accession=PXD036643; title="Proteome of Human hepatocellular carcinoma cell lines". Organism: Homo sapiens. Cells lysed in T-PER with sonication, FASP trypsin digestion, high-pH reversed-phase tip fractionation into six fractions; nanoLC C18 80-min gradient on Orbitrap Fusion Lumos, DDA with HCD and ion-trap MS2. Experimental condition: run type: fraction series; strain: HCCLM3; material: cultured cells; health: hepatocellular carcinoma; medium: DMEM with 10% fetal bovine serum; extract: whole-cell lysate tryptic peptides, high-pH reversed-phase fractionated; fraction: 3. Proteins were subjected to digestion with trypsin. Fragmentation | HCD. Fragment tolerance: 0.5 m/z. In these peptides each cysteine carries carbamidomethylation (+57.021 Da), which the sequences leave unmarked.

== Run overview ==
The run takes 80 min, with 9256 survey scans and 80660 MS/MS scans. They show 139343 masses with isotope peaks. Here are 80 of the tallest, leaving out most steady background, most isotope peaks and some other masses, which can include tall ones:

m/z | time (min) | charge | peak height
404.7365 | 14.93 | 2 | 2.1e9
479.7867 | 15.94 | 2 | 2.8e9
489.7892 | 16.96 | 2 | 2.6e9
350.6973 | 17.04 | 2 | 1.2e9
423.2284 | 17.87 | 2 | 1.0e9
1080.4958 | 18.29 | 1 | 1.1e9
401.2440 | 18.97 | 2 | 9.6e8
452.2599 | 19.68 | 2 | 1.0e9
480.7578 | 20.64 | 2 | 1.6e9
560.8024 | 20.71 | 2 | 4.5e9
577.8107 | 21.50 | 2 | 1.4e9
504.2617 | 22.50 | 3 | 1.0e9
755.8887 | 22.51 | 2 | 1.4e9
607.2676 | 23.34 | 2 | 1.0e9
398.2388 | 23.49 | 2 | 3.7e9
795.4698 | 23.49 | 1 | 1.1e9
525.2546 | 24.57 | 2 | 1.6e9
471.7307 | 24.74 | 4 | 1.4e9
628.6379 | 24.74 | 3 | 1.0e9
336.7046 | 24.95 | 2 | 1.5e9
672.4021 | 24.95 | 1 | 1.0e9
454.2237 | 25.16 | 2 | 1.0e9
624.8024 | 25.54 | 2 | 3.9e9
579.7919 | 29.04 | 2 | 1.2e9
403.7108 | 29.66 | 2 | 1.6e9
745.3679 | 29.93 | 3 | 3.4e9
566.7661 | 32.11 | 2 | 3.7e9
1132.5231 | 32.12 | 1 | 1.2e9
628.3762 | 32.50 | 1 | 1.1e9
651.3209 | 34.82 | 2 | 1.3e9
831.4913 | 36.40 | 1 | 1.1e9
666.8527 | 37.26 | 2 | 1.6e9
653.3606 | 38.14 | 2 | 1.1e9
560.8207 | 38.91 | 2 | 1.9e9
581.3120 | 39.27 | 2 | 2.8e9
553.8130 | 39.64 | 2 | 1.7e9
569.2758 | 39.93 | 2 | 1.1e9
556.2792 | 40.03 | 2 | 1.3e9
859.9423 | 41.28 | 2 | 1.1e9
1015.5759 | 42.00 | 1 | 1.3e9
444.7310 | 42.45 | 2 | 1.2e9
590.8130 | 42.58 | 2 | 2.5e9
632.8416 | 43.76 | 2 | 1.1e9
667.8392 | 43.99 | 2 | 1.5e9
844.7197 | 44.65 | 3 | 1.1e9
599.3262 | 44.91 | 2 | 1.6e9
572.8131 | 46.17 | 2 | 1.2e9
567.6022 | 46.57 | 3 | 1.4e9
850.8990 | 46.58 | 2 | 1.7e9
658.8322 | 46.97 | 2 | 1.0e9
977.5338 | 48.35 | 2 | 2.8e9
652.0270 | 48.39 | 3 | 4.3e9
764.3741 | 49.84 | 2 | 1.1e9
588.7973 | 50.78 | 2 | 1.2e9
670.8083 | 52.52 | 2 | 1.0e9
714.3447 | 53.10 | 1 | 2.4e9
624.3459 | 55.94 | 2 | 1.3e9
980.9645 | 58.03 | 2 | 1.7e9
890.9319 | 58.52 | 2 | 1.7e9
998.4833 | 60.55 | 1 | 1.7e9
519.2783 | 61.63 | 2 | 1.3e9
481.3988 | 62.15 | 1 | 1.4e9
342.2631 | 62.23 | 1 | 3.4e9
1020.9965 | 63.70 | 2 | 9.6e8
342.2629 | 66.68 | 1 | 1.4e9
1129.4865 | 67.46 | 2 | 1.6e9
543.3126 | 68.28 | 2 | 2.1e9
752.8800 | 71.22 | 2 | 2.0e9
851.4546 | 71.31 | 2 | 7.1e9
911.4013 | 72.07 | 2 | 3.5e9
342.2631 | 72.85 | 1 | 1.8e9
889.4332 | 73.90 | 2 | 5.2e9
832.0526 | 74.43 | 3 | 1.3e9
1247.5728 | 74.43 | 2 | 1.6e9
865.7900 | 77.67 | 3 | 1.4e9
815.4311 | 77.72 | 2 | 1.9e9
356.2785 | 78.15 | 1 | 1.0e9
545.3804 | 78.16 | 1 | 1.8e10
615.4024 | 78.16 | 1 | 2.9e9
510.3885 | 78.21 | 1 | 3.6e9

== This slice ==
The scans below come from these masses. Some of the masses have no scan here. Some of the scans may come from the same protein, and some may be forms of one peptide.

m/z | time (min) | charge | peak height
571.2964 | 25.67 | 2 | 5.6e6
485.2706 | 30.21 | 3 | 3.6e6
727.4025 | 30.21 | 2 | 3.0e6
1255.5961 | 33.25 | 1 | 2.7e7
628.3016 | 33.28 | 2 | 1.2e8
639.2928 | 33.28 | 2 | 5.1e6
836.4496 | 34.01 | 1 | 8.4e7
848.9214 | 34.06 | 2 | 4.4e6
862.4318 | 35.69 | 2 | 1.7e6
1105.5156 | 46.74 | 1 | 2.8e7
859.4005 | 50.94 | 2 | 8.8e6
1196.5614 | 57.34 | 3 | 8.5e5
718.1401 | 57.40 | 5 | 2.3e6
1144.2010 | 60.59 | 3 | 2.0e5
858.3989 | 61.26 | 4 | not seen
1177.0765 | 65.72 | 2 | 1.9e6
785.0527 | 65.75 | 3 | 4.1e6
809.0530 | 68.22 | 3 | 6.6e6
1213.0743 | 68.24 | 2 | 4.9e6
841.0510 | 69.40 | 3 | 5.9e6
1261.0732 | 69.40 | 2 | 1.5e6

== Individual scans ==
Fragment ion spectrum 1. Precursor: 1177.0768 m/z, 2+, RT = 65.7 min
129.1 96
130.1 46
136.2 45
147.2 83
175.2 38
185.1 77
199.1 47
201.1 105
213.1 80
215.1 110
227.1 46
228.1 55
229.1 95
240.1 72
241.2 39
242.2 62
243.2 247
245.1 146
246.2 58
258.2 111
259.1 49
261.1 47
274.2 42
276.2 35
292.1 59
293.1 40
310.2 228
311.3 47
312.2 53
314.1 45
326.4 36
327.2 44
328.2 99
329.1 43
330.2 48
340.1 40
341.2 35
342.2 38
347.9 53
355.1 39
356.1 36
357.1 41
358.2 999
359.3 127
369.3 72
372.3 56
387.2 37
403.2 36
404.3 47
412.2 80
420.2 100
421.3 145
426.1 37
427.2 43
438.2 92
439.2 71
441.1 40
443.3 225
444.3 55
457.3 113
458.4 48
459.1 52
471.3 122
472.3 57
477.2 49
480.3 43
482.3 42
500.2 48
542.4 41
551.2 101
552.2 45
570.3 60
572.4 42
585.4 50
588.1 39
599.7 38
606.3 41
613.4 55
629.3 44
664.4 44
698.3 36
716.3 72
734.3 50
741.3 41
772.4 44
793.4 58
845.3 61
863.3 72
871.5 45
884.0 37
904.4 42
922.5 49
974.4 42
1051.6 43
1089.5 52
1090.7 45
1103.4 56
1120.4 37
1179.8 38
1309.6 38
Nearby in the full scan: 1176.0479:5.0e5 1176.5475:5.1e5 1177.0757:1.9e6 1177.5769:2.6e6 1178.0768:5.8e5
Ion assignments:
147.2	y1+
310.2	y2+
438.2	y3+
551.2	y4+
664.4	y5+
793.4	y6+
922.5	y7+
243.2	b2+
358.2	b3+
471.3	b4+
570.3	b5+
698.3	b6+
129.1	y1-H2O+
420.2	y3-H2O+
421.3	y3-NH3+
340.1	b3-H2O+
215.1	a2+
330.2	a3+
443.3	a4+
542.4	a5+
136.2	imm(Y)
359.3	b3+ M+1
Peptide: LEDLVQESMEEKEELLQYK [99%]
Source protein: Dystonin (DST, Q03001)

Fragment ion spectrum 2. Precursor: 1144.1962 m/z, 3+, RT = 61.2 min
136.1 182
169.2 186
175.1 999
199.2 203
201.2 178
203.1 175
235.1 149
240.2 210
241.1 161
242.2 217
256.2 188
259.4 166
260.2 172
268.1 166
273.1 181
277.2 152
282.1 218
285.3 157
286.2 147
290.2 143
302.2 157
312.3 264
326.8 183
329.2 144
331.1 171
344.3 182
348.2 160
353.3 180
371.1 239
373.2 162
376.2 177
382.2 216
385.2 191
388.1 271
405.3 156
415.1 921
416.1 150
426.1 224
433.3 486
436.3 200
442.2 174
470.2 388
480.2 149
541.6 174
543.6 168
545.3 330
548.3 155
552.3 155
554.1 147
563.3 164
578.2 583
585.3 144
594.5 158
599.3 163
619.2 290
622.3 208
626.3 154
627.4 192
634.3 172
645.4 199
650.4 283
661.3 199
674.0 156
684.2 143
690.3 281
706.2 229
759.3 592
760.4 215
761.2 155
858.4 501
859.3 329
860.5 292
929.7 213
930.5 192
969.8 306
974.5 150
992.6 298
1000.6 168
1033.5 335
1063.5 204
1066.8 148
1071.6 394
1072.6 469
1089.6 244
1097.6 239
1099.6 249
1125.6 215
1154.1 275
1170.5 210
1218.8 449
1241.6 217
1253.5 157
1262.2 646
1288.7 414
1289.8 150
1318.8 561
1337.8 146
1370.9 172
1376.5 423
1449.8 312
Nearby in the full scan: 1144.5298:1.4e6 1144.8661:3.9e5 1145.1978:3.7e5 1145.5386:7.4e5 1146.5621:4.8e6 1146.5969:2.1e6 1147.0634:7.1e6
Ion assignments:
175.1	y1+
373.2	y3+
470.2	y4+
626.3	y5+
382.2	y6++
992.6	y8+
1089.6	y9+
545.3	y9++
645.4	y11++
759.3	y13++
1033.5	y18++
1097.6	y19++
1154.1	y20++
1218.8	y21++
1262.2	y22++
1318.8	y23++
1376.5	y24++
1449.8	y25++
260.2	b3+
331.1	b4+
1071.6	b20++
974.5	y8-H2O+
242.2	b3-H2O+
Peptide: GSDASDFDISEIQSVCSDVETVPQTHRPTPR [99%]
Source protein: Dystonin (DST, Q03001)

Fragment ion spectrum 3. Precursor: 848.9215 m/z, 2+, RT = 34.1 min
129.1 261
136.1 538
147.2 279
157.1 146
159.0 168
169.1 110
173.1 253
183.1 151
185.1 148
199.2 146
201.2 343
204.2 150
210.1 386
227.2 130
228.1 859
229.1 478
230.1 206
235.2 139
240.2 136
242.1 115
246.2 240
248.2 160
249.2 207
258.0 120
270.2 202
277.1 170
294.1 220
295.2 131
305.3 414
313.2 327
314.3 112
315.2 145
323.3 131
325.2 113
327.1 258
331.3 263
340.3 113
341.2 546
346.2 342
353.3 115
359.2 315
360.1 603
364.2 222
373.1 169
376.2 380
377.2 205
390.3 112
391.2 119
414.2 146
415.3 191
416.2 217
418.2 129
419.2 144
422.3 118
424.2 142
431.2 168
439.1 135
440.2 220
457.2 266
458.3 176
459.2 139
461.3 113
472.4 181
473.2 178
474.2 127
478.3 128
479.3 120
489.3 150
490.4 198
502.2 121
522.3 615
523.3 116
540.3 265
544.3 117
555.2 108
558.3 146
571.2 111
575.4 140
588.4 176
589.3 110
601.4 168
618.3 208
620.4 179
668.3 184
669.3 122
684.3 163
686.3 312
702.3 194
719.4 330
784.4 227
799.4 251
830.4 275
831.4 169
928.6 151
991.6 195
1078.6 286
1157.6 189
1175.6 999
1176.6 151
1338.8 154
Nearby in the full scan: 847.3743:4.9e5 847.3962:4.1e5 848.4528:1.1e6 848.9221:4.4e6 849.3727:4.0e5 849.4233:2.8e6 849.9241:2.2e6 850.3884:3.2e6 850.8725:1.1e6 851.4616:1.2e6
Ion assignments:
147.2	y1+
248.2	y2+
377.2	y3+
490.4	y4+
618.3	y5+
719.4	y6+
991.6	y9+
1078.6	y10+
1175.6	y11+
588.4	y11++
1338.8	y12+
159.0	b2+
246.2	b3+
359.2	b4+
522.3	b5+
129.1	y1-H2O+
830.4	y7-NH3+
1157.6	y11-H2O+
228.1	b3-H2O+
341.2	b4-H2O+
331.3	a4+
601.4	b6-H2O+ or y5-NH3+
136.1	imm(Y)
523.3	b5+ M+1
831.4	y7-NH3+ M+1
1176.6	y11+ M+1
Peptide: ASSLYPSGSQTQIETK [99%]
Source protein: Dystonin (DST, Q03001)

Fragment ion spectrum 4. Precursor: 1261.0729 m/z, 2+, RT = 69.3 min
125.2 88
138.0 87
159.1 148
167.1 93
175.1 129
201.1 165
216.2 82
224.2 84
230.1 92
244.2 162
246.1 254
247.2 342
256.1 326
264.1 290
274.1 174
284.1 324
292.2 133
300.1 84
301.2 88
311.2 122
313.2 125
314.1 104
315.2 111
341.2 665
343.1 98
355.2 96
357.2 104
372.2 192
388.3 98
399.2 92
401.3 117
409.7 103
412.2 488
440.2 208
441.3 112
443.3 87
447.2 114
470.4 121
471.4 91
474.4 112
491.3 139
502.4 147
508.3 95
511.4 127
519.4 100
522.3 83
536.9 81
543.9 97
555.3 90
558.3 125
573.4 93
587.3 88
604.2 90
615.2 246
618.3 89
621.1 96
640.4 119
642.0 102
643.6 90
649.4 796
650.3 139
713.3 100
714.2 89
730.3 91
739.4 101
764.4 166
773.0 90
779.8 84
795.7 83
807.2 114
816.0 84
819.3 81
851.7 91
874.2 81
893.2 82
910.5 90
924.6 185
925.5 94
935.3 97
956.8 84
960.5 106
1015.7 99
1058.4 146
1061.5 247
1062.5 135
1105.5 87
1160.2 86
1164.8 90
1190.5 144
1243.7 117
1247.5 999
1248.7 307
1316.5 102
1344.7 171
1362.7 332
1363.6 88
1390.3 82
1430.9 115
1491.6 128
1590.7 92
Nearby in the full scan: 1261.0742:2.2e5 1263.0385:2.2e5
Ion assignments:
175.1	y1+
401.3	y3+
502.4	y4+
649.4	y5+
764.4	y6+
924.6	y7+
1061.5	y8+
1190.5	y9+
1247.5	y10+
1362.7	y11+
1491.6	y12+
1590.7	y13+
292.2	b2+
274.1	b2-H2O+
372.2	b3-NH3+
558.3	b4-NH3+
615.2	b5-NH3+
713.3	b6-H2O+
264.1	a2+
604.2	a5+
159.1	imm(W)
650.3	y5+ M+1
925.5	y7+ M+1
1062.5	y8+ M+1
1248.7	y10+ M+1
1363.6	y11+ M+1
Peptide: QYPWGVAEVEN(deam)GEHCDFTILR [98%]
Source protein: Septin-7 (SEPTIN7, Q16181)

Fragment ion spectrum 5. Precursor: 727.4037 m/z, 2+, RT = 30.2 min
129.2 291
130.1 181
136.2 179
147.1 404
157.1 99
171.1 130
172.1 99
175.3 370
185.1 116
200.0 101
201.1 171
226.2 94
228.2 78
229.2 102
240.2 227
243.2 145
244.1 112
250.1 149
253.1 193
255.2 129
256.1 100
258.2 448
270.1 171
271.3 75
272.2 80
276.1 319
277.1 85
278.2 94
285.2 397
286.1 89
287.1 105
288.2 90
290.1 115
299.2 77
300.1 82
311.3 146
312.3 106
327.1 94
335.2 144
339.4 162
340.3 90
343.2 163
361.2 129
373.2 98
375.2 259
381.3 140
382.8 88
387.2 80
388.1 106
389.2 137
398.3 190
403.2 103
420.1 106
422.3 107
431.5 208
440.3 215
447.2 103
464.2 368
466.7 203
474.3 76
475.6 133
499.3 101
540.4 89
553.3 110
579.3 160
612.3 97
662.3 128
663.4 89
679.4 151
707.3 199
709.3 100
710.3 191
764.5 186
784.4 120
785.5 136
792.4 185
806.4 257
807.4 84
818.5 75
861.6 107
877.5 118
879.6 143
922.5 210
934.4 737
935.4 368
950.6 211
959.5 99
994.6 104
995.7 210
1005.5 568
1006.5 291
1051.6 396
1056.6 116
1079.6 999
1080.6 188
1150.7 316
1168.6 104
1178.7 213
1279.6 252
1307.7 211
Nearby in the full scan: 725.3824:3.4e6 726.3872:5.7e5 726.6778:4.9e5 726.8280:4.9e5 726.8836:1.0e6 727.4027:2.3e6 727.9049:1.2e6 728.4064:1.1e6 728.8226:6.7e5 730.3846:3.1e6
Ion assignments:
147.1	y1+
276.1	y2+
375.2	y3+
662.3	y6+
959.5	y9+
1056.6	y10+
270.1	b2+
398.3	b3+
679.4	b6+
792.4	b7+
879.6	b8+
950.6	b9+
1079.6	b10+
1178.7	b11+
1307.7	b12+
129.2	y1-H2O+
258.2	y2-H2O+
253.1	b2-NH3+
381.3	b3-NH3+
861.6	b8-H2O+
1080.6	b10+ M+1
Peptide: LRQPPSISAEVEK [99%]
Source protein: Dystonin (DST, Q03001)

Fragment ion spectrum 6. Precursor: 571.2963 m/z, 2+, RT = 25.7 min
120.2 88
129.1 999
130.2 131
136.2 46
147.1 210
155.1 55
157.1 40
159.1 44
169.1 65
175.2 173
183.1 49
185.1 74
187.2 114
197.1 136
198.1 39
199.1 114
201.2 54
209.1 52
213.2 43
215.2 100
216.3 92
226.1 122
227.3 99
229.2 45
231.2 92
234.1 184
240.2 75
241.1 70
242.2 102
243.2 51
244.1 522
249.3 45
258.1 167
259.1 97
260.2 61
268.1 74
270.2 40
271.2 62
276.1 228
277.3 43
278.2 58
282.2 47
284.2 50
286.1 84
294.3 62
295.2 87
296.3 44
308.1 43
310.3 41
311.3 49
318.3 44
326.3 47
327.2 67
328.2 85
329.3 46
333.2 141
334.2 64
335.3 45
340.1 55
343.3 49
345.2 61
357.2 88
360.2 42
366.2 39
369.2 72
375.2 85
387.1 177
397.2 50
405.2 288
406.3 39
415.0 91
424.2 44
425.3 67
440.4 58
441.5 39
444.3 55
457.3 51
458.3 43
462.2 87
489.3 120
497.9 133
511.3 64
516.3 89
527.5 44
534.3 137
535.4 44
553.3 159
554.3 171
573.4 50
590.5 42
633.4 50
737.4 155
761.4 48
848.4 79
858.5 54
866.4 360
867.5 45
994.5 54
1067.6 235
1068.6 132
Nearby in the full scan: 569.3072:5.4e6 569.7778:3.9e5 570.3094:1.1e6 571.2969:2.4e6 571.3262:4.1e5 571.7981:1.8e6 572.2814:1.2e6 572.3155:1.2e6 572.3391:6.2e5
Ion assignments:
147.1	y1+
234.1	y2+
333.2	y3+
462.2	y4+
737.4	y6+
866.4	y7+
994.5	y8+
497.9	y8++
276.1	b2+
405.2	b3+
129.1	y1-H2O+
444.3	y4-H2O+
848.4	y7-H2O+
258.1	b2-H2O+
387.1	b3-H2O+
534.3	b4-H2O+
406.3	b3+ M+1
867.5	y7+ M+1
Peptide: FKEFQEVSK [99%]
Source protein: Dystonin (DST, Q03001)

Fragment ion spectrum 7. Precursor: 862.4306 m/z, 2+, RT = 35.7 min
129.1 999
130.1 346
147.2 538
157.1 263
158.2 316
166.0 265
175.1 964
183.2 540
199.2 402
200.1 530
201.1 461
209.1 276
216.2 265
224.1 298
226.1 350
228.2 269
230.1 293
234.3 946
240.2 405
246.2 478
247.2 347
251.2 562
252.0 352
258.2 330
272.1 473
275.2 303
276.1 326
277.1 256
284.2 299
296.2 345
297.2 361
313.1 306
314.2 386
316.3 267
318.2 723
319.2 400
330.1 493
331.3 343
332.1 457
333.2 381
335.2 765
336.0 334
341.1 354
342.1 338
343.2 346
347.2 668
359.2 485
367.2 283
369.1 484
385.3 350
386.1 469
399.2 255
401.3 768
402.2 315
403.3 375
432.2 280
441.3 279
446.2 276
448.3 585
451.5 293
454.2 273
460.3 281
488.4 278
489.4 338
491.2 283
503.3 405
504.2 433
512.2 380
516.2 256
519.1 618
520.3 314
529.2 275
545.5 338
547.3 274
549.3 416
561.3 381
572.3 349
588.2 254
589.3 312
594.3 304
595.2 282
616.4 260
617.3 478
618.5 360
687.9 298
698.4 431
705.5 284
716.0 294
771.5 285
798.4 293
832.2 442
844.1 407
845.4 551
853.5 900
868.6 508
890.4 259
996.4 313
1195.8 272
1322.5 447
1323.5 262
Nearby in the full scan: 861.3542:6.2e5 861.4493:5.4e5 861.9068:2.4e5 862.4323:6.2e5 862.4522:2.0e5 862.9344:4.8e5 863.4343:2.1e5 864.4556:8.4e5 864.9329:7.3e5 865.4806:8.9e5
Ion assignments:
147.2	y1+
234.3	y2+
347.2	y3+
448.3	y4+
561.3	y5+
705.5	y7+
868.6	y8+
996.4	y9+
1195.8	y11+
200.1	b2+
401.3	b4+
529.2	b5+
216.2	y2-H2O+
853.5	precursor-H2O++
Peptide: AQSNQAQQYSGITLSK [98%]
Source protein: Myotubularin-related protein 11 (MTMR11, A4FU01)

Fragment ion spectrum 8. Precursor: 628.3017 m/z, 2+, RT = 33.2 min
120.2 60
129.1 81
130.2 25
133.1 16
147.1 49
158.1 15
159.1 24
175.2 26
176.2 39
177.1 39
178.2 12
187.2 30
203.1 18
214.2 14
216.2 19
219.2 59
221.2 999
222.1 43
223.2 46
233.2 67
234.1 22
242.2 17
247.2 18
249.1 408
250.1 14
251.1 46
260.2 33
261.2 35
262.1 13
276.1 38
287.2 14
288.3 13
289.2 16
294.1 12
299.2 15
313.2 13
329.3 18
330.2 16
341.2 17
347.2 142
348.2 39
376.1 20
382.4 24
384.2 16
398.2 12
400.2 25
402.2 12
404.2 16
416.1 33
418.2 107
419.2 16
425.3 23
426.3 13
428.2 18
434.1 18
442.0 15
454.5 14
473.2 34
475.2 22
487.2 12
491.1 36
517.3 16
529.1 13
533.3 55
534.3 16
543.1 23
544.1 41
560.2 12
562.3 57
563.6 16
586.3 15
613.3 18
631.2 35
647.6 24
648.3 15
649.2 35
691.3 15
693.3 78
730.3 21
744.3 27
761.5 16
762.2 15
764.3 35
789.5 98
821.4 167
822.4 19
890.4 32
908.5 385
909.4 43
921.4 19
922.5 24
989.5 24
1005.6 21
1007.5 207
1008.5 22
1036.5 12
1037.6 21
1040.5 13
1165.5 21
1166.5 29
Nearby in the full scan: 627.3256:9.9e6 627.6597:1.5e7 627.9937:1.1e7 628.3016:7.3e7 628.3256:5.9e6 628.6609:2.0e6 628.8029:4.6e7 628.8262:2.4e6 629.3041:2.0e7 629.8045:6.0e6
Ion assignments:
147.1	y1+
260.2	y2+
347.2	y3+
418.2	y4+
533.3	y5+
693.3	y6+
764.3	y7+
821.4	y8+
908.5	y9+
1007.5	y10+
249.1	b2+
348.2	b3+
129.1	y1-H2O+
400.2	y4-H2O+
890.4	y9-H2O+
989.5	y10-H2O+
221.2	a2+
419.2	y4+ M+1
534.3	y5+ M+1
822.4	y8+ M+1
1008.5	y10+ M+1
Peptide: TFVSGACDASIK [99%]
Source protein: Guanine nucleotide-binding protein G(I)/G(S)/G(T) subunit beta-2 (GNB2, P62879)

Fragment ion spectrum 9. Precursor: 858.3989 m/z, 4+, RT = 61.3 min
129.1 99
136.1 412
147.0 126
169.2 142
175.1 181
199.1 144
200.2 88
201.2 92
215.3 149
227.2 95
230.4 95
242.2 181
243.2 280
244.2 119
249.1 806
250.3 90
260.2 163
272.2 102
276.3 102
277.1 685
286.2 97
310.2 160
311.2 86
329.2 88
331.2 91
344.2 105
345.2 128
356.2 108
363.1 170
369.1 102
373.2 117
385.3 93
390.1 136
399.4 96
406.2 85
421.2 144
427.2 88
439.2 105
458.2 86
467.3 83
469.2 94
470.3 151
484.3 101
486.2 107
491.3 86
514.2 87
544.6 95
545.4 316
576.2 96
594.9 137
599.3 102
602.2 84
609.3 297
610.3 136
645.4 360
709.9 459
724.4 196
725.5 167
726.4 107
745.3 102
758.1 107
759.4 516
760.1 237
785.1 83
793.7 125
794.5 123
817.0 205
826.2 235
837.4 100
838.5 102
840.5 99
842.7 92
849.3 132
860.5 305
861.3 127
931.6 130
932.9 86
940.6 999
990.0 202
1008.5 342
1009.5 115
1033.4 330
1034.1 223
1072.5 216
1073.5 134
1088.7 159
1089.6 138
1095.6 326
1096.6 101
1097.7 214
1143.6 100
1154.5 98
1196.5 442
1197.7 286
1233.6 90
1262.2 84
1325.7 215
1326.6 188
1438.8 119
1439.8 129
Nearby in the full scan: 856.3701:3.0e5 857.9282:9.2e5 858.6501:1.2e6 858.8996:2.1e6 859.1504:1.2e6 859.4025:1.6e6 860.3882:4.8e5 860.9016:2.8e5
The same neutral mass as scan 2, in a different charge state and at about the same time. Recurring here: scan 2's y3+, y4+, y9++, y11++, y13++, y18++, y19++ and y22++.
Ion assignments:
175.1	y1+
272.2	y2+
373.2	y3+
470.3	y4+
545.4	y9++
645.4	y11++
709.9	y12++
759.4	y13++
860.5	y15++
940.6	y16++
990.0	y17++
1033.4	y18++
1097.7	y19++
1262.2	y22++
260.2	b3+
331.2	b4+
356.2	y3-NH3+
1072.5	y9-NH3+
242.2	b3-H2O+
1073.5	y9-NH3+ M+1
Peptide: GSDASDFDISEIQSVCSDVETVPQTHRPTPR [99%]
Source protein: Dystonin (DST, Q03001)

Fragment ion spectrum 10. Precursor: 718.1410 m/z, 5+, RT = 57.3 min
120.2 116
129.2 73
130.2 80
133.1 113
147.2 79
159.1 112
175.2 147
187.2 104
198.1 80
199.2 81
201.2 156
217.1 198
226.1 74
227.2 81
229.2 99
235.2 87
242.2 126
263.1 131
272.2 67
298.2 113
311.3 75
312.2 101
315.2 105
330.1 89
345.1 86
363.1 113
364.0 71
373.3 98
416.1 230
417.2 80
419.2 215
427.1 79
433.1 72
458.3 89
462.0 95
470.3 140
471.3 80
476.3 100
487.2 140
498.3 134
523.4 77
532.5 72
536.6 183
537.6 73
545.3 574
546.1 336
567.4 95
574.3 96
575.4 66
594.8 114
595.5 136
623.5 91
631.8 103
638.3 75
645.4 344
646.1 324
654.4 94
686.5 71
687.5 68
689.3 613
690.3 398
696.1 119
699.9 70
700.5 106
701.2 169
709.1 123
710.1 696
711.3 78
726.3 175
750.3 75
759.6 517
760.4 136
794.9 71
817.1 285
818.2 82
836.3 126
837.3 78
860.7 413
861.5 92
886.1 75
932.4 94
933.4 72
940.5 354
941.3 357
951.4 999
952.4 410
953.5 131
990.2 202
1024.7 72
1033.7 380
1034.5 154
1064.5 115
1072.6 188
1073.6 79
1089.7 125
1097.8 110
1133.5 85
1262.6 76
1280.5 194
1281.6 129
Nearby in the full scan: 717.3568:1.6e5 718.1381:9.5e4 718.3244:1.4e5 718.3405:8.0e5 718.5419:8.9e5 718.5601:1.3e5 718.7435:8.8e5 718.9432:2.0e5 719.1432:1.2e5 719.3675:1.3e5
Against scan 2, this peptide measures about 156.10 Da heavier. The peaks in common include scan 2's y3+, y4+, y9+, y9++, y11++, y13++, y18++ and y19++. Moved by the same mass: that scan's b3+ to 416.1 (b4+ here), b4+ to 487.2 (b5+ here).
Ion assignments:
175.2	y1+
272.2	y2+
373.3	y3+
187.2	y3++
470.3	y4+
1089.7	y9+
545.3	y9++
645.4	y11++
710.1	y12++
759.6	y13++
817.1	y14++
860.7	y15++
940.5	y16++
990.2	y17++
1033.7	y18++
1097.8	y19++
416.1	b4+
487.2	b5+
574.3	b6+
689.3	b7+
345.1	b7++
836.3	b8+
951.4	b9+
476.3	b9++
1064.5	b10+
1280.5	b12+
1024.7	y18-H2O++
1133.5	b11-H2O+
129.2	a1+
1072.6	y9-NH3+ or b29+++
120.2	imm(F)
417.2	b4+ M+1
837.3	b8+ M+1
952.4	b9+ M+1
1281.6	b12+ M+1
Peptide: RGSDASDFDISEIQSVCSDVETVPQTHRPTPR [99%]
Source protein: Dystonin (DST, Q03001)

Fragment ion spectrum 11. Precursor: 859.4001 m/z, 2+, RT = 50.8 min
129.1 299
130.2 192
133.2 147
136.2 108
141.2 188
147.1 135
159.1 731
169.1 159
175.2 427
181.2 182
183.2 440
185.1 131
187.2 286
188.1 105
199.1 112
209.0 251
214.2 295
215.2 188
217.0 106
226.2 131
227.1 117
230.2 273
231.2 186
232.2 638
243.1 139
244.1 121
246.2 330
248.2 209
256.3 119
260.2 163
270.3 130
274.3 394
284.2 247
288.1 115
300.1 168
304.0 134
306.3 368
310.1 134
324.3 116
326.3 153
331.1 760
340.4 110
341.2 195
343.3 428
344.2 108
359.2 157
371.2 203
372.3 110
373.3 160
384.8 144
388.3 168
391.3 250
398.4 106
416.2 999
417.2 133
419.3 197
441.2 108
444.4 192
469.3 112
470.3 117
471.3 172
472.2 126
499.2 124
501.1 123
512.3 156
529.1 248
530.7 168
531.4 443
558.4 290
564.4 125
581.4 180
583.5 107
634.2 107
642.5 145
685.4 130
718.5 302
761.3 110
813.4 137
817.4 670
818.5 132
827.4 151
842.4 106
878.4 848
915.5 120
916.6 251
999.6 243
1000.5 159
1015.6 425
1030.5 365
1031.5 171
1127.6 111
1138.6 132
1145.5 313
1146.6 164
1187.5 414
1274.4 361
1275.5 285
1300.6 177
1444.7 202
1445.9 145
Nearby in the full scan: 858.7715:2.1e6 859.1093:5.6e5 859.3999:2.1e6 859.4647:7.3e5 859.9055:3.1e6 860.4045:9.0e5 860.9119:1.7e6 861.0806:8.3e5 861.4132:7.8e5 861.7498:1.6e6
Ion assignments:
175.2	y1+
343.3	y3+
471.3	y4+
558.4	y5+
718.5	y6+
817.4	y7+
916.6	y8+
1030.5	y9+
1145.5	y10+
1274.4	y11+
1444.7	y13+
274.3	b2+
331.1	b3+
1127.6	y10-H2O+
246.2	y2+ or a2+
159.1	imm(W)
818.5	y7+ M+1
1031.5	y9+ M+1
1146.6	y10+ M+1
1275.5	y11+ M+1
1445.9	y13+ M+1
Peptide: SWGLEDNVVCSQPAR [99%]
Source protein: Tax1-binding protein 1 (TAX1BP1, Q86VP1)

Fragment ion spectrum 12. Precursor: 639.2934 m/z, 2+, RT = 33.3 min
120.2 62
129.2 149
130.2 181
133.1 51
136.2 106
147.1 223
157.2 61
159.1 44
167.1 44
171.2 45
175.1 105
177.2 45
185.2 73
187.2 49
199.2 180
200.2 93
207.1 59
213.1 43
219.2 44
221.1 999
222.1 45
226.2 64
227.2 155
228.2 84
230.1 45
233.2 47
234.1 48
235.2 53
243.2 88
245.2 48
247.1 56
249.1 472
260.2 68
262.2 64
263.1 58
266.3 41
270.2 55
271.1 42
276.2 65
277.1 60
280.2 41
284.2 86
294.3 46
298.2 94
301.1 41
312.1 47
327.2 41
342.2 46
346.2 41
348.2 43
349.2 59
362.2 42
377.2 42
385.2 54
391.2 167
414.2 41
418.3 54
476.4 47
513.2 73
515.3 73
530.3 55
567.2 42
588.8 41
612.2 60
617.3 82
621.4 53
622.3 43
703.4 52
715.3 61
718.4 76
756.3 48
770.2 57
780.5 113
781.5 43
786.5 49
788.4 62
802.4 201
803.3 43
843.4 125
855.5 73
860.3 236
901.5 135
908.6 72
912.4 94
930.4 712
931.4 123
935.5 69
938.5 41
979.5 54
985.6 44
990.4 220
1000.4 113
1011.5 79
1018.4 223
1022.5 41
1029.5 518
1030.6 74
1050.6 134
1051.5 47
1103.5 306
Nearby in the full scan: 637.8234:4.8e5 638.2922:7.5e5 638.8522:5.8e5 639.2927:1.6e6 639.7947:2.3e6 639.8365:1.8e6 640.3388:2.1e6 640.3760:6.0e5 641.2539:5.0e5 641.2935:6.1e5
Compared with scan 8, this peptide measures about 21.98 Da heavier. Shared peaks include that scan's b2+, b3+, y1+, y2+ and y4+. Shifted by that mass: scan 8's y6+ to 715.3, y8+ to 843.4, y9+ to 930.4, y10+ to 1029.5.
Ion assignments:
147.1	y1+
260.2	y2+
418.3	y4+
715.3	y6+
843.4	y8+
930.4	y9+
1029.5	y10+
249.1	b2+
348.2	b3+
860.3	b8+
931.4	b9+
1018.4	b10+
129.2	y1-H2O+
130.2	y1-NH3+
243.2	y2-NH3+
912.4	y9-H2O+
1011.5	y10-H2O+
1000.4	b10-H2O+
221.1	a2+
990.4	a10+
1103.5	a11+
120.2	imm(F)
1030.6	y10+ M+1
Peptide: TFVSGACDASIK plus a sodium ion in place of a proton (+21.982 Da), site not determined [90%]
Source protein: Guanine nucleotide-binding protein G(I)/G(S)/G(T) subunit beta-2 (GNB2, P62879)

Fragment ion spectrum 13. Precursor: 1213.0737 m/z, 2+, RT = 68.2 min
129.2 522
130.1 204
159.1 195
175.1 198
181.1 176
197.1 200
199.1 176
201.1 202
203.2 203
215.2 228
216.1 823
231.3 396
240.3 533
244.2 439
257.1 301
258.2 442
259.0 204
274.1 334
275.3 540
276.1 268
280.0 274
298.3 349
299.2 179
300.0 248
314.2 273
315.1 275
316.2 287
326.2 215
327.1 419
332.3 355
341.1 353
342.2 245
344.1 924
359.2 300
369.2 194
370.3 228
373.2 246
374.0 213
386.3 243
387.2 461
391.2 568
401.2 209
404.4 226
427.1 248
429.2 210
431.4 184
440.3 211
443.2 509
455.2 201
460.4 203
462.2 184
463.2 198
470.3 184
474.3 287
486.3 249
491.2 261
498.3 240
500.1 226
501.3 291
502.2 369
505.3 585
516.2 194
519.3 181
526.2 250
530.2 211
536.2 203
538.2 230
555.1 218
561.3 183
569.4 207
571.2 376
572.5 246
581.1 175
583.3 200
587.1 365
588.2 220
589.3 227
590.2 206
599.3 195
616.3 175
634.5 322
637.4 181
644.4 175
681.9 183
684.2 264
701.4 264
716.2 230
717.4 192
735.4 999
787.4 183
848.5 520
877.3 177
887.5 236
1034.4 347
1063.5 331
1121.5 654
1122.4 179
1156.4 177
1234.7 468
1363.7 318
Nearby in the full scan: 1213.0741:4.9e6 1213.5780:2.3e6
Ion assignments:
275.3	y2+
404.4	y3+
505.3	y4+
634.5	y5+
735.4	y6+
848.5	y7+
1034.4	y8+
1121.5	y9+
1234.7	y10+
1363.7	y11+
216.1	b2+
344.1	b3+
491.2	b4+
129.2	y1-H2O+
257.1	y2-H2O+
386.3	y3-H2O+
199.1	b2-NH3+
326.2	b3-H2O+
327.1	b3-NH3+
589.3	b5-NH3+
787.4	b7-H2O+
316.2	a3+
463.2	a4+
159.1	imm(W)
1122.4	y9+ M+1
Peptide: SQQFDQAADAELSWITETEKK [99%]
Source protein: Dystonin (DST, Q03001)

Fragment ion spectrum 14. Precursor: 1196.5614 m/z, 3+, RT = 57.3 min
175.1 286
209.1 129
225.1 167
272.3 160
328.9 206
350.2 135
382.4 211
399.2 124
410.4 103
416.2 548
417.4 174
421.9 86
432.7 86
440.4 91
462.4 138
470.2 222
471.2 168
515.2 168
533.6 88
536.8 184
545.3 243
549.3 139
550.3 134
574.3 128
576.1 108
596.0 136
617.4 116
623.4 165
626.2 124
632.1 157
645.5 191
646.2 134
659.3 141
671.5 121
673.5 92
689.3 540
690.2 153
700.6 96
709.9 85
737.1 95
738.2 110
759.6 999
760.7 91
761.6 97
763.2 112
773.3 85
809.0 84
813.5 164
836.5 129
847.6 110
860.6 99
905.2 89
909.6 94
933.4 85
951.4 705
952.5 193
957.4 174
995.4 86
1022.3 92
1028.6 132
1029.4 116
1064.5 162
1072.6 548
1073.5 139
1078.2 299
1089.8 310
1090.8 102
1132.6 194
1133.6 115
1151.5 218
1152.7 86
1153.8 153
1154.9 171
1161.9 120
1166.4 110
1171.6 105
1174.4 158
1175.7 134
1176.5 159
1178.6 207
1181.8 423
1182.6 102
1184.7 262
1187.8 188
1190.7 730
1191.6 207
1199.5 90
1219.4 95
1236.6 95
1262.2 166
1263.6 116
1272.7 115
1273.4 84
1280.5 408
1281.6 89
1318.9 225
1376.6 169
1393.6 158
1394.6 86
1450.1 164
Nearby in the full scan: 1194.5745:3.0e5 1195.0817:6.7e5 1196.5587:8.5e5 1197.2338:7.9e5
Ion assignments:
175.1	y1+
272.3	y2+
470.2	y4+
382.4	y6++
1089.8	y9+
709.9	y12++
759.6	y13++
860.6	y15++
1262.2	y22++
1318.9	y23++
416.2	b4+
574.3	b6+
689.3	b7+
836.5	b8+
951.4	b9+
1064.5	b10+
1151.5	b11+
1280.5	b12+
1393.6	b13+
1171.6	y10-NH3+
1272.7	y11-NH3+
399.2	b4-NH3+
933.4	b9-H2O+
1263.6	b12-NH3+
1072.6	b29+++ or y9-NH3+
1376.6	b13-NH3+ or y24++
417.4	b4+ M+1
690.2	b7+ M+1
952.5	b9+ M+1
1090.8	y9+ M+1
1152.7	b11+ M+1
1281.6	b12+ M+1
1394.6	b13+ M+1
Peptide: RGSDASDFDISEIQSVCSDVETVPQTHRPTPR selected as M+1 [85%]
Source protein: Dystonin (DST, Q03001)

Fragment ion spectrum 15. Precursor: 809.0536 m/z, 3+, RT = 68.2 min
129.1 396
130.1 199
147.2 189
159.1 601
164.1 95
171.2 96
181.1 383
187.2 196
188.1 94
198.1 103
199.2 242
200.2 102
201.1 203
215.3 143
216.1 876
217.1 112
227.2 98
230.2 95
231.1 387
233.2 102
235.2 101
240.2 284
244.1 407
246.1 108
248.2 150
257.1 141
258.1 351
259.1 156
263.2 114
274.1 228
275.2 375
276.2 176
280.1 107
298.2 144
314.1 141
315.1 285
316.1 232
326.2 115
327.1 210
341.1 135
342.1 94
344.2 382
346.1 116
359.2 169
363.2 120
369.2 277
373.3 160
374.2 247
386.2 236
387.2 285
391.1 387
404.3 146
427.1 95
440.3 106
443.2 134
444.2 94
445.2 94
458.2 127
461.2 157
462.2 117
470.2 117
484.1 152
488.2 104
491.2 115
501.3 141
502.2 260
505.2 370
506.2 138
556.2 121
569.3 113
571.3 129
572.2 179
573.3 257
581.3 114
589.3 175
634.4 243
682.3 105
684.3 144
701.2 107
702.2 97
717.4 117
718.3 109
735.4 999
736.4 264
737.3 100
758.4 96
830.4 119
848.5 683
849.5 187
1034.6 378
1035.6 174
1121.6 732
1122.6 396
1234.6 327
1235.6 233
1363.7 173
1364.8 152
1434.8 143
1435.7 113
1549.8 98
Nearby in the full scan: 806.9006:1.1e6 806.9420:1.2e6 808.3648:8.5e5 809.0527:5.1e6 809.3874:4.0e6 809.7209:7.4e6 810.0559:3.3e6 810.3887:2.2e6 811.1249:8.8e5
The same neutral mass as scan 13, at another charge and at about the same time. Shared peaks include scan 13's y4+, y5+, y6+, y7+, y8+, y9+, y10+ and y11+.
Ion assignments:
147.2	y1+
275.2	y2+
404.3	y3+
505.2	y4+
634.4	y5+
735.4	y6+
848.5	y7+
1034.6	y8+
1121.6	y9+
1234.6	y10+
1363.7	y11+
1434.8	y12+
1549.8	y13+
216.1	b2+
344.2	b3+
491.2	b4+
129.1	y1-H2O+
830.4	y7-H2O+
198.1	b2-H2O+
326.2	b3-H2O+
327.1	b3-NH3+
589.3	b5-NH3+
717.4	y6-H2O+ or b6-NH3+
159.1	imm(W)
506.2	y4+ M+1
736.4	y6+ M+1
849.5	y7+ M+1
1035.6	y8+ M+1
1122.6	y9+ M+1
1235.6	y10+ M+1
1364.8	y11+ M+1
1435.7	y12+ M+1
Peptide: SQQFDQAADAELSWITETEKK [99%]
Source protein: Dystonin (DST, Q03001)

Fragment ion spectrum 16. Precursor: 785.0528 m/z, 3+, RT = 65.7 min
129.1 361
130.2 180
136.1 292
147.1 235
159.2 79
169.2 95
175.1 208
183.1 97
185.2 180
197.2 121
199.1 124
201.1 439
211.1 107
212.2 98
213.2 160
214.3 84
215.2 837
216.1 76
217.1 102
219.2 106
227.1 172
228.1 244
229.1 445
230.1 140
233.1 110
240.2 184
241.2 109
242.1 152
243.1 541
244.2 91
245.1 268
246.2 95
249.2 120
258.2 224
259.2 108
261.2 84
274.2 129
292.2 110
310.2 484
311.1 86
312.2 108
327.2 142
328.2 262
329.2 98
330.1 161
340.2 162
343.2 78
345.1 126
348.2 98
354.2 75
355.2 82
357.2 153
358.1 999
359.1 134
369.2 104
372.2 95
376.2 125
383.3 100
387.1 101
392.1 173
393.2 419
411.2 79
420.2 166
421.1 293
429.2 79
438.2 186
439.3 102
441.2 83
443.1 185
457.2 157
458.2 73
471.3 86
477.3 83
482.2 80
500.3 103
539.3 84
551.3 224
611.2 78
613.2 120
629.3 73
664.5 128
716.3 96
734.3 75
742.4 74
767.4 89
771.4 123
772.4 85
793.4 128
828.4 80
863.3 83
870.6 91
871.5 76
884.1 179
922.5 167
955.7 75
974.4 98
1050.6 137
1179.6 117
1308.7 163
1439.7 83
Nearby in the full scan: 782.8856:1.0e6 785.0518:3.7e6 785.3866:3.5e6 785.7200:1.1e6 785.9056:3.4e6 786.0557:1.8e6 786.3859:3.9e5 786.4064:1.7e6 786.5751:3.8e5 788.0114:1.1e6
The same neutral mass as scan 1, at another charge and at about the same time. The peaks in common include scan 1's b4+, y1+, y2+, y3+, y4+, y5+, y6+ and y7+.
Ion assignments:
147.1	y1+
310.2	y2+
438.2	y3+
551.3	y4+
664.5	y5+
793.4	y6+
922.5	y7+
1050.6	y8+
1179.6	y9+
1308.7	y10+
1439.7	y11+
828.4	y13++
243.1	b2+
358.1	b3+
471.3	b4+
716.3	b12++
129.1	y1-H2O+
420.2	y3-H2O+
340.2	b3-H2O+
215.2	a2+
330.1	a3+
136.1	imm(Y)
359.1	b3+ M+1
Peptide: LEDLVQESMEEKEELLQYK [98%]
Source protein: Dystonin (DST, Q03001)

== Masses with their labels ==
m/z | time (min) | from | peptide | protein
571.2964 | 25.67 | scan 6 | FKEFQEVSK | DST
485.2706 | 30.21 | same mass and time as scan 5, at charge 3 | LRQPPSISAEVEK | DST
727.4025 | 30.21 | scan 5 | LRQPPSISAEVEK | DST
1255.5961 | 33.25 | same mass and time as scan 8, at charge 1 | TFVSGACDASIK | GNB2
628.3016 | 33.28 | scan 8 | TFVSGACDASIK | GNB2
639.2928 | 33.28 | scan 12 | TFVSGACDASIK and a sodium ion in place of a proton (+21.982 Da), position not fixed by the fragments | GNB2
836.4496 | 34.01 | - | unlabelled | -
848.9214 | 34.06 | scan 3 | ASSLYPSGSQTQIETK | DST
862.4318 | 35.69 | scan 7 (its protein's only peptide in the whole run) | AQSNQAQQYSGITLSK | MTMR11 (rests on one peptide)
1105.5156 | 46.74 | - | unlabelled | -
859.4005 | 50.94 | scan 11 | SWGLEDNVVCSQPAR | TAX1BP1
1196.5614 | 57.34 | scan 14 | RGSDASDFDISEIQSVCSDVETVPQTHRPTPR selected as M+1 | DST
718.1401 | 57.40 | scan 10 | RGSDASDFDISEIQSVCSDVETVPQTHRPTPR | DST
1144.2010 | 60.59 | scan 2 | GSDASDFDISEIQSVCSDVETVPQTHRPTPR | DST
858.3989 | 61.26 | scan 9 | GSDASDFDISEIQSVCSDVETVPQTHRPTPR | DST
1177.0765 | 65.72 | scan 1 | LEDLVQESMEEKEELLQYK | DST
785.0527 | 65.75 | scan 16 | LEDLVQESMEEKEELLQYK | DST
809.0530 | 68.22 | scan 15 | SQQFDQAADAELSWITETEKK | DST
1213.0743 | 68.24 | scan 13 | SQQFDQAADAELSWITETEKK | DST
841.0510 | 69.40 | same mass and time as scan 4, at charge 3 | QYPWGVAEVEN(deam)GEHCDFTILR | SEPTIN7
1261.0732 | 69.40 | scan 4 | QYPWGVAEVEN(deam)GEHCDFTILR | SEPTIN7

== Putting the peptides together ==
- Scans 1, 2, 3, 5, 6, 9, 10, 13, 14, 15 and 16: 7 peptides of Dystonin (DST, Q03001). These scans cover residues 843-861, 5064-5072, 5830-5850, 6068-6080, 7126-7141 and 7508-7539 of its 7570 residues.